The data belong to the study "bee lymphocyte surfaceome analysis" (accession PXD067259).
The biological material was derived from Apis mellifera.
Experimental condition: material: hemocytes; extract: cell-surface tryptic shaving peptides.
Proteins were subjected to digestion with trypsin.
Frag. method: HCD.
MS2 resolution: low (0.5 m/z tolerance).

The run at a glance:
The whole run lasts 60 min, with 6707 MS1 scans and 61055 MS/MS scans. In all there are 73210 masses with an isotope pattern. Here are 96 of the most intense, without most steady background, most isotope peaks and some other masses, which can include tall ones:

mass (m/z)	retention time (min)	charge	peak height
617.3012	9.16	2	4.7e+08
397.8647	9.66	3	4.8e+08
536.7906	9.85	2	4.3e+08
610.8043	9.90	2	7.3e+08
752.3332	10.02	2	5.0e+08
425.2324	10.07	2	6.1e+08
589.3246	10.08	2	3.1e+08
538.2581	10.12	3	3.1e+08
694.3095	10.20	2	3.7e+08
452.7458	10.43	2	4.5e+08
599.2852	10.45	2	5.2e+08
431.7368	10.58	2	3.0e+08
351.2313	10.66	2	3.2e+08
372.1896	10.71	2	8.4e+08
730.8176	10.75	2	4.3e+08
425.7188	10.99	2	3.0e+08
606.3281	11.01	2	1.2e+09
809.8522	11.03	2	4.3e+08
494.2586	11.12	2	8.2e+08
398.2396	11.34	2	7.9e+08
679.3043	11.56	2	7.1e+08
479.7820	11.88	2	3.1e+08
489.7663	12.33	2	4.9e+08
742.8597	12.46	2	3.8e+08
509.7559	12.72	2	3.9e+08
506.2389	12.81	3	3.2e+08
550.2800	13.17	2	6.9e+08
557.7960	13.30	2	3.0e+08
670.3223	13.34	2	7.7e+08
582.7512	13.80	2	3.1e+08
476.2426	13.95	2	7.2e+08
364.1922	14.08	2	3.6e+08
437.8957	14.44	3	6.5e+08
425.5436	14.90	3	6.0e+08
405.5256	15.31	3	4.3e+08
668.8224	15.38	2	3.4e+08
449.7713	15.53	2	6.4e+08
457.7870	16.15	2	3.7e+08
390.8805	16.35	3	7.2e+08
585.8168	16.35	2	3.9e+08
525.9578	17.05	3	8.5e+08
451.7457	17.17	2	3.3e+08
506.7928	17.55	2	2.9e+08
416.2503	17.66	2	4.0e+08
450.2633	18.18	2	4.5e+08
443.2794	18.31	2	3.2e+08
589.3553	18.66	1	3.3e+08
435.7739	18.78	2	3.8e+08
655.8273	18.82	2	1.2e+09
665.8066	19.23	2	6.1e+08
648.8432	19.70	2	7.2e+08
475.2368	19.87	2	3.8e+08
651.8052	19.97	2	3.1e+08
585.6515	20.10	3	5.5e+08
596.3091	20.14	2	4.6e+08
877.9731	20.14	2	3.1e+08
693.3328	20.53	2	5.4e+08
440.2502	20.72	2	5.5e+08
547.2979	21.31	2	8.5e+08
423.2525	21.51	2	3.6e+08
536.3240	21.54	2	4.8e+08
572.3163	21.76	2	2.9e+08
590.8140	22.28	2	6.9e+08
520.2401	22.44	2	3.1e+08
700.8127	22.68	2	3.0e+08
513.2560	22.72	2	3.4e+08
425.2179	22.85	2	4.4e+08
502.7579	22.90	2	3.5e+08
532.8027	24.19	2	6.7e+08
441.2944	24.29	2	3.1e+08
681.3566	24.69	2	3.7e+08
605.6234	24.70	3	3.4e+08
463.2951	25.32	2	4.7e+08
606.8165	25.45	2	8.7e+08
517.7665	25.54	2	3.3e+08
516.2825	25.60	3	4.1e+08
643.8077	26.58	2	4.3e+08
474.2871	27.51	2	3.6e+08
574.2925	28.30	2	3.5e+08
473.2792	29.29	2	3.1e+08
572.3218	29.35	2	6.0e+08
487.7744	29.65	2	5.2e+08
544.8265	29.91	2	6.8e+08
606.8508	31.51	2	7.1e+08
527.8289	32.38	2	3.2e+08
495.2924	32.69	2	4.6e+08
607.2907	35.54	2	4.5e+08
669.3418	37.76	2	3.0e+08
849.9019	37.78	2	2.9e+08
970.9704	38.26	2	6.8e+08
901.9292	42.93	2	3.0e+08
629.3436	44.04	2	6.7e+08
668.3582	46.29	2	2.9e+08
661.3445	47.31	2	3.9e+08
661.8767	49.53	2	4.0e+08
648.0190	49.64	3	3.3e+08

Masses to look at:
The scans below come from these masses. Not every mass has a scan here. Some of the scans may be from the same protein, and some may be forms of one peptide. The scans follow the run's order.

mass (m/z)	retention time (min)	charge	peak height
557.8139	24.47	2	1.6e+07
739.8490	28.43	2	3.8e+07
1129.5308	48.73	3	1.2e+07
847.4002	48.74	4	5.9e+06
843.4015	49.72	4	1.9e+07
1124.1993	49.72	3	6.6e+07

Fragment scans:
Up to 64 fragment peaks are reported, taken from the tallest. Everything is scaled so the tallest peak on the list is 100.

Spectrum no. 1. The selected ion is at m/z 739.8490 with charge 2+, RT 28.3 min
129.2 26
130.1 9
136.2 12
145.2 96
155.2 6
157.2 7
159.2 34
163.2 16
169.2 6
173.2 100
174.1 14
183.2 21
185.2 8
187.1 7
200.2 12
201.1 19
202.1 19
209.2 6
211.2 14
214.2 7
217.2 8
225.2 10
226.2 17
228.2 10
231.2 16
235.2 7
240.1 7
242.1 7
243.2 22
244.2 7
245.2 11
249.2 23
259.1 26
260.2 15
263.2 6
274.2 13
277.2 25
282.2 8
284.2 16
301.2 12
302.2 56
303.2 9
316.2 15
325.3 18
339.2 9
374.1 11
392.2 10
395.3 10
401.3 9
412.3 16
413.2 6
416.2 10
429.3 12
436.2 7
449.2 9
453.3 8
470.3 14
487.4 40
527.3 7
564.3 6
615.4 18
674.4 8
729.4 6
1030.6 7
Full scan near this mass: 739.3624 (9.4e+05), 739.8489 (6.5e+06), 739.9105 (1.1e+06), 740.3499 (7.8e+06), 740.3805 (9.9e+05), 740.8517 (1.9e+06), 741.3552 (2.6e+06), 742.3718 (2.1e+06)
Shortlist: {"TAEFDWNKPINSG": "secure, 99%"}
From: Hexamerin 70c (Hex70c, A0A8U1C2Y4)
Marked peaks: 173.2 = b2+ | 145.2 = a2+ | 302.2 = b3+ | 487.4 = y5+ | 159.2 = Imm-W | 259.1 = y3-H2O+ | 277.2 = y3+ | 615.4 = y6+ | 163.2 = y2+ | 284.2 = b3-H2O+ | 470.3 = y5-NH3+ | 274.2 = a3+ | 449.2 = b4+ | 1030.6 = y9+ | 155.2 = b2-H2O+ | 729.4 = y7+ | 564.3 = b5+

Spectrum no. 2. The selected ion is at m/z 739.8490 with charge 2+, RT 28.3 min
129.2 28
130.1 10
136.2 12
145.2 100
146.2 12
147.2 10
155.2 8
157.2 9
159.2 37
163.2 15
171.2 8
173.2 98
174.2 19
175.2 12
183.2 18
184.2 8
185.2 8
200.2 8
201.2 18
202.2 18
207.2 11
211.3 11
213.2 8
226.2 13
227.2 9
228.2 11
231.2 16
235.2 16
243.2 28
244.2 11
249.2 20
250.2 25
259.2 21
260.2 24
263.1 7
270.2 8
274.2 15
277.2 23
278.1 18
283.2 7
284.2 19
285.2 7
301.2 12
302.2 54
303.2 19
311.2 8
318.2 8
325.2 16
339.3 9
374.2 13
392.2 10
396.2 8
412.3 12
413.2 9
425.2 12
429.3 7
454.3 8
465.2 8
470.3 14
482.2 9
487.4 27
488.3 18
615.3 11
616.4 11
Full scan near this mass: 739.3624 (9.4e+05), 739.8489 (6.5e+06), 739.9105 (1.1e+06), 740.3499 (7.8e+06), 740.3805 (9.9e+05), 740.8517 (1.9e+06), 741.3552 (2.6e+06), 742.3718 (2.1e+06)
The same precursor as scan 1 and at about the same time. Shared peaks include that scan's b2+, b3+, y2+, y3+, y5+ and y6+.
Shortlist: {"TAEFDWNKPINSG": "secure, 99%"}
From: Hexamerin 70c (Hex70c, A0A8U1C2Y4)
Marked peaks: 145.2 = a2+ | 173.2 = b2+ | 302.2 = b3+ | 159.2 = Imm-W | 487.4 = y5+ | 260.2 = y3-NH3+ | 277.2 = y3+ | 259.2 = y3-H2O+ | 284.2 = b3-H2O+ | 274.2 = a3+ | 163.2 = y2+ | 470.3 = y5-NH3+ | 615.3 = y6+ | 155.2 = b2-H2O+

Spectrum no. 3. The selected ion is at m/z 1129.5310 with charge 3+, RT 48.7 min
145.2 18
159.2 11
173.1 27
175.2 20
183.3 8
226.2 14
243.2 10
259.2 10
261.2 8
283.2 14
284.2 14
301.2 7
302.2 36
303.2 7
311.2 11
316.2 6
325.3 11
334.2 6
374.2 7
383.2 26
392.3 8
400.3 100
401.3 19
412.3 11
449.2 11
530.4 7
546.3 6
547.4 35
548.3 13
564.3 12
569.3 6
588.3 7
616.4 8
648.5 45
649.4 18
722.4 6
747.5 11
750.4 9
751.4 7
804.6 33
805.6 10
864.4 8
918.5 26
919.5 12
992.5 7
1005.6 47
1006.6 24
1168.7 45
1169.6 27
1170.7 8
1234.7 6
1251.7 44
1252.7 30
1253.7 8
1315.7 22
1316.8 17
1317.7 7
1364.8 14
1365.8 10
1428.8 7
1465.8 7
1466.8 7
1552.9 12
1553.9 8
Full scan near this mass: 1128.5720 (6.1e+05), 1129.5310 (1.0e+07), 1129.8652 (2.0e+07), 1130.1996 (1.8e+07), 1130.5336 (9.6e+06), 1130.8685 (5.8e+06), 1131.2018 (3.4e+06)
Against scan 1, the neutral mass is about 1907.89 Da heavier. Recurring here: that scan's b2+, b3+, b4+ and b5+.
Shortlist: {"TAEFDWNKPINSGFYSTIM[Oxidation]YSNGVTFPQR": "secure, 99%"}
From: Hexamerin 70c (Hex70c, A0A8U1C2Y4)
Marked peaks: 400.3 = y3+ | 1005.6 = y9+ | 648.5 = y5+ | 1168.7 = y10+ | 302.2 = b3+ | 547.4 = y4+ | 804.6 = y7+ or b14++ | 173.1 = b2+ | 1169.6 = y10+ isotope | 918.5 = y8+ | 383.2 = y3-NH3+ | 1006.6 = y9+ isotope | 1315.7 = y11+ | 175.2 = y1+ | 401.3 = y3+ isotope | 649.4 = y5+ isotope | 145.2 = a2+ | 284.2 = b3-H2O+ | 548.3 = y4+ isotope | 919.5 = y8+ isotope | 564.3 = b5+ | 449.2 = b4+ | 747.5 = y6+ | 159.2 = Imm-W | 750.4 = b6+ | 864.4 = b7+ | 530.4 = y4-NH3+ | 1428.8 = y12+ | 374.2 = y6++ | 546.3 = b5-H2O+ | 722.4 = a6+

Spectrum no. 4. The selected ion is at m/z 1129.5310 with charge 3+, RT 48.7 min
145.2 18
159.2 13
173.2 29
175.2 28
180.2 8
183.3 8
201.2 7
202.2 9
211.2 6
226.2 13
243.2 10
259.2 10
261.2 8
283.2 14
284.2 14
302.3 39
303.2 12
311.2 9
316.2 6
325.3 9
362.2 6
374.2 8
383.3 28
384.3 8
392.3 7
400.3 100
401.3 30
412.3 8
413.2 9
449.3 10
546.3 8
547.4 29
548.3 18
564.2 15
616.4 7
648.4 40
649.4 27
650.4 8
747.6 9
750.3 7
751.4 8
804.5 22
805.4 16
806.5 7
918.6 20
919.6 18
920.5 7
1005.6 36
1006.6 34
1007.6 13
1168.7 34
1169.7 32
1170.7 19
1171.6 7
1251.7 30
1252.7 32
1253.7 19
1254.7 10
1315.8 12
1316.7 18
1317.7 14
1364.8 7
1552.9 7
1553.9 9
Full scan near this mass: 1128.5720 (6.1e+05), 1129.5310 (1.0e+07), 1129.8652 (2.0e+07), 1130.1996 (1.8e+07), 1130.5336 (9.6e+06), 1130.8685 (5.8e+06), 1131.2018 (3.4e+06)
Same precursor as scan 3 and at about the same time. Shared peaks include scan 3's y3+, y4+, y5+, y6+, y8+, y9+, y10+ and y11+.
Shortlist: {"TAEFDWNKPINSGFYSTIM[Oxidation]YSNGVTFPQR": "secure, 99%"}
From: Hexamerin 70c (Hex70c, A0A8U1C2Y4)
Marked peaks: 400.3 = y3+ | 648.4 = y5+ | 302.3 = b3+ | 1005.6 = y9+ | 1168.7 = y10+ | 401.3 = y3+ isotope | 173.2 = b2+ | 547.4 = y4+ | 175.2 = y1+ | 383.3 = y3-NH3+ | 804.5 = y7+ | 918.6 = y8+ | 145.2 = a2+ | 1316.7 = b11+ | 564.2 = b5+ | 284.2 = b3-H2O+ | 1317.7 = b11+ isotope | 159.2 = Imm-W | 303.2 = y2+ | 1315.8 = y11+ | 449.3 = b4+ | 747.6 = y6+ | 546.3 = b5-H2O+ | 384.3 = y3-NH3+ isotope | 750.3 = b6+

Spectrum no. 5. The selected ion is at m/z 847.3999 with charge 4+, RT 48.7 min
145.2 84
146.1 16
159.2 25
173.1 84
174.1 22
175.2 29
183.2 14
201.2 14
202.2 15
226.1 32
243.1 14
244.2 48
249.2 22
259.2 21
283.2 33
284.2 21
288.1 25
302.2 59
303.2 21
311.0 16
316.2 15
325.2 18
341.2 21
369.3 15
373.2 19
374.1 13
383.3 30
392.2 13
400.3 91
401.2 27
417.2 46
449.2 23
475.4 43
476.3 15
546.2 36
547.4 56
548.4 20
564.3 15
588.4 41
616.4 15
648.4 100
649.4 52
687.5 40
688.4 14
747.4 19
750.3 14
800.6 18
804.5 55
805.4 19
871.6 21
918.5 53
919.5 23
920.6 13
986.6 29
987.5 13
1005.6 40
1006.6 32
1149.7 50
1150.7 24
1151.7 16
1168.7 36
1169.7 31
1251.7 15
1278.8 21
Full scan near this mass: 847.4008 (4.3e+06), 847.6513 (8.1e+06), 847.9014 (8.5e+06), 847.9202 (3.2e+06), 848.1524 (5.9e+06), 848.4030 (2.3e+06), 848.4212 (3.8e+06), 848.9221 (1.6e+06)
Same neutral mass as scan 3, in a different charge state and at about the same time. Shared peaks include scan 3's y1+, y3+, y4+, y5+, y6+, y8+, y9+ and y10+.
Shortlist: {"TAEFDWNKPINSGFYSTIM[Oxidation]YSNGVTFPQR": "secure, 99%"}
From: Hexamerin 70c (Hex70c, A0A8U1C2Y4)
Marked peaks: 648.4 = y5+ | 400.3 = y3+ | 145.2 = a2+ | 173.1 = b2+ | 302.2 = b3+ | 547.4 = y4+ | 804.5 = y7+ | 918.5 = y8+ | 649.4 = y5+ isotope | 1149.7 = y20++ | 1005.6 = y9+ | 1168.7 = y10+ | 1006.6 = y9+ isotope | 1169.7 = y10+ isotope | 383.3 = y3-NH3+ | 175.2 = y1+ | 401.2 = y3+ isotope | 159.2 = Imm-W | 449.2 = b4+ | 919.5 = y8+ isotope | 303.2 = y2+ | 548.4 = y4+ isotope | 805.4 = y7+ isotope | 747.4 = y6+ | 564.3 = b5+ | 750.3 = b6+

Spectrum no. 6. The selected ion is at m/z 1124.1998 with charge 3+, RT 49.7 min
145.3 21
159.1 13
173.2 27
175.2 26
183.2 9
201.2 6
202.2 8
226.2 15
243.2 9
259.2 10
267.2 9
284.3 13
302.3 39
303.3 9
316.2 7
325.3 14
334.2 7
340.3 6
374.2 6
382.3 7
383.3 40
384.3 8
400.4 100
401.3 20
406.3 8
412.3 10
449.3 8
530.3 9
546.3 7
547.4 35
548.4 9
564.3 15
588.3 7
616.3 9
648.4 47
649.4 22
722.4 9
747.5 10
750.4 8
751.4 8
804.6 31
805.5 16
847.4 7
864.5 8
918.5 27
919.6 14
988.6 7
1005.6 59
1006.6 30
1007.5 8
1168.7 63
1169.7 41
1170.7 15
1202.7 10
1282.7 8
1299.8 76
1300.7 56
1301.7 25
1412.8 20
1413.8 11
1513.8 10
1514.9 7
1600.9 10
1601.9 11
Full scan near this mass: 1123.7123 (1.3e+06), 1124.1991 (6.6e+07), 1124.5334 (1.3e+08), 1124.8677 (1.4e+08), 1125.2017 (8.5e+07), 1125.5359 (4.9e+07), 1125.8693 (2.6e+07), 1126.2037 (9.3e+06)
Relative to scan 5, the neutral mass is about 15.99 Da lighter. Recurring here: that scan's y3+, y4+, y5+, y6+, y7+, y8+, y9+ and y10+.
Shortlist: {"TAEFDWNKPINSGFYSTIMYSNGVTFPQR": "secure, 99%"}
From: Hexamerin 70c (Hex70c, A0A8U1C2Y4)
Marked peaks: 400.4 = y3+ | 1299.8 = y11+ | 1168.7 = y10+ | 1005.6 = y9+ | 1300.7 = y11+ isotope | 648.4 = y5+ | 1169.7 = y10+ isotope | 383.3 = y3-NH3+ | 302.3 = b3+ | 547.4 = y4+ | 804.6 = y7+ | 1006.6 = y9+ isotope | 173.2 = b2+ | 918.5 = y8+ | 175.2 = y1+ | 649.4 = y5+ isotope | 145.3 = a2+ | 401.3 = y3+ isotope | 1412.8 = y12+ | 805.5 = y7+ isotope | 564.3 = b5+ | 919.6 = y8+ isotope | 159.1 = Imm-W | 284.3 = b3-H2O+ | 1413.8 = y12+ isotope | 1601.9 = y14+ isotope | 1600.9 = y14+ | 1513.8 = y13+ | 1202.7 = b10+ | 747.5 = y6+ | 303.3 = y2+ | 548.4 = y4+ isotope | 530.3 = y4-NH3+ | 722.4 = a6+ | 864.5 = b7+ | 449.3 = b4+ | 1282.7 = y11-NH3+ | 750.4 = b6+ | 384.3 = y3-NH3+ isotope | 1514.9 = y13+ isotope | 546.3 = b5-H2O+ | 988.6 = y9-NH3+ | 847.4 = b7-NH3+ | 382.3 = y3-H2O+

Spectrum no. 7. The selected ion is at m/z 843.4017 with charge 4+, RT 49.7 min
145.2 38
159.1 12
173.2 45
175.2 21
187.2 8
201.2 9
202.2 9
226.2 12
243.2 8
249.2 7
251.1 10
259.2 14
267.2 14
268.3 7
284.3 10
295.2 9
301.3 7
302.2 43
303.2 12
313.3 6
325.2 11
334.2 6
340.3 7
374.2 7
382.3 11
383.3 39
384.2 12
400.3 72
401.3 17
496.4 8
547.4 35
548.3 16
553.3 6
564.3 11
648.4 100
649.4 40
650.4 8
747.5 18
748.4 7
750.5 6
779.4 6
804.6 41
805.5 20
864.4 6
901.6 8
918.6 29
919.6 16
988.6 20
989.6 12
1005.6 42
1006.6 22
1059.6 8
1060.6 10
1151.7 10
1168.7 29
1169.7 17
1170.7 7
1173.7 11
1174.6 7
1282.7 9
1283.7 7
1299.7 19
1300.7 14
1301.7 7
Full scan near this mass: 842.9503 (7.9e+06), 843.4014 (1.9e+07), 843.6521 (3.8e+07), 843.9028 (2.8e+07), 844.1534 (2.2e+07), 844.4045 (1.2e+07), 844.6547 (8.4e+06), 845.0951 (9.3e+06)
Same neutral mass as scan 6, in a different charge state and at about the same time. Recurring here: scan 6's y4+, y5+, y6+, y7+, y8+, y9+, y10+ and y11+.
Shortlist: {"TAEFDWNKPINSGFYSTIMYSNGVTFPQR": "secure, 99%"}
From: Hexamerin 70c (Hex70c, A0A8U1C2Y4)
Marked peaks: 648.4 = y5+ | 400.3 = y3+ | 173.2 = b2+ | 302.2 = b3+ | 1005.6 = y9+ | 804.6 = y7+ | 649.4 = y5+ isotope | 383.3 = y3-NH3+ | 145.2 = a2+ | 547.4 = y4+ | 1168.7 = y10+ | 918.6 = y8+ | 1006.6 = y9+ isotope | 175.2 = y1+ | 805.5 = y7+ isotope | 988.6 = y9-NH3+ | 1299.7 = y11+ | 747.5 = y6+ | 1169.7 = y10+ isotope | 401.3 = y3+ isotope | 548.3 = y4+ isotope | 919.6 = y8+ isotope | 1300.7 = y11+ isotope | 384.2 = y3-NH3+ isotope | 989.6 = y9-NH3+ isotope | 303.2 = y2+ | 159.1 = Imm-W | 382.3 = y3-H2O+ | 564.3 = b5+ | 284.3 = b3-H2O+ | 1151.7 = y10-NH3+ | 1282.7 = y11-NH3+ | 901.6 = y8-NH3+ | 748.4 = y6+ isotope | 374.2 = y6++ | 1283.7 = y11-NH3+ isotope | 750.5 = b6+ | 864.4 = b7+

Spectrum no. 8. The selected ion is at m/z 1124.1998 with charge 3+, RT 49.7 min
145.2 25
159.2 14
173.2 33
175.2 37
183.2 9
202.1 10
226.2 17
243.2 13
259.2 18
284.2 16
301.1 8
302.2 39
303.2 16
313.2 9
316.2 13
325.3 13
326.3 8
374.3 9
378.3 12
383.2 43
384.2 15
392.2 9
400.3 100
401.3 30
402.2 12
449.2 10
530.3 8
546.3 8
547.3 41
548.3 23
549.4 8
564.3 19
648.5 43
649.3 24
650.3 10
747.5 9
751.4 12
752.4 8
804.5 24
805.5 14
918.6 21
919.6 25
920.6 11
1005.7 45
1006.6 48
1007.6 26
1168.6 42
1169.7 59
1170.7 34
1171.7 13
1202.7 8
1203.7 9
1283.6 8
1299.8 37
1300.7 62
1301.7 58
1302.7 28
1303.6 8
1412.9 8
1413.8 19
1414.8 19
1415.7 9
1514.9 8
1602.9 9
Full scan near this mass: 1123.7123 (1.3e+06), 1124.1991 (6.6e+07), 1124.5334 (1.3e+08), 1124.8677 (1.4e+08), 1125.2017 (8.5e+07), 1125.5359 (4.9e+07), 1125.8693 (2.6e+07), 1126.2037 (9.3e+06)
The same precursor as scan 6 and at about the same time. Recurring here: that scan's y4+, y5+, y6+, y7+, y8+, y9+, y10+ and y11+.
Shortlist: {"TAEFDWNKPINSGFYSTIMYSNGVTFPQR": "secure, 99%"}
From: Hexamerin 70c (Hex70c, A0A8U1C2Y4)
Marked peaks: 400.3 = y3+ | 1005.7 = y9+ | 648.5 = y5+ | 383.2 = y3-NH3+ | 1168.6 = y10+ | 547.3 = y4+ | 302.2 = b3+ | 1299.8 = y11+ | 175.2 = y1+ | 173.2 = b2+ | 401.3 = y3+ isotope | 145.2 = a2+ | 649.3 = y5+ isotope | 804.5 = y7+ | 918.6 = y8+ | 564.3 = b5+ | 284.2 = b3-H2O+ | 303.2 = y2+ | 384.2 = y3-NH3+ isotope | 159.2 = Imm-W | 805.5 = y7+ isotope | 449.2 = b4+ | 374.3 = y6++ | 747.5 = y6+ | 530.3 = y4-NH3+ | 1412.9 = b25++ or y12+ | 546.3 = b5-H2O+ | 1283.6 = b22++ | 1202.7 = b10+

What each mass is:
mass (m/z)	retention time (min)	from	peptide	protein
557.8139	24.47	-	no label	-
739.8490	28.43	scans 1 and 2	TAEFDWNKPINSG	Hex70c
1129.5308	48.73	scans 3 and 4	TAEFDWNKPINSGFYSTIM[Oxidation]YSNGVTFPQR	Hex70c
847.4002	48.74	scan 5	TAEFDWNKPINSGFYSTIM[Oxidation]YSNGVTFPQR	Hex70c
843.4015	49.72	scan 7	TAEFDWNKPINSGFYSTIMYSNGVTFPQR	Hex70c
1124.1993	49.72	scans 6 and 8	TAEFDWNKPINSGFYSTIMYSNGVTFPQR	Hex70c

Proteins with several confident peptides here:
- Scans 1, 2, 3, 4, 5, 6, 7 and 8: 2 peptides of Hexamerin 70c (Hex70c, A0A8U1C2Y4). These scans cover residues 284-312 of its 686 residues.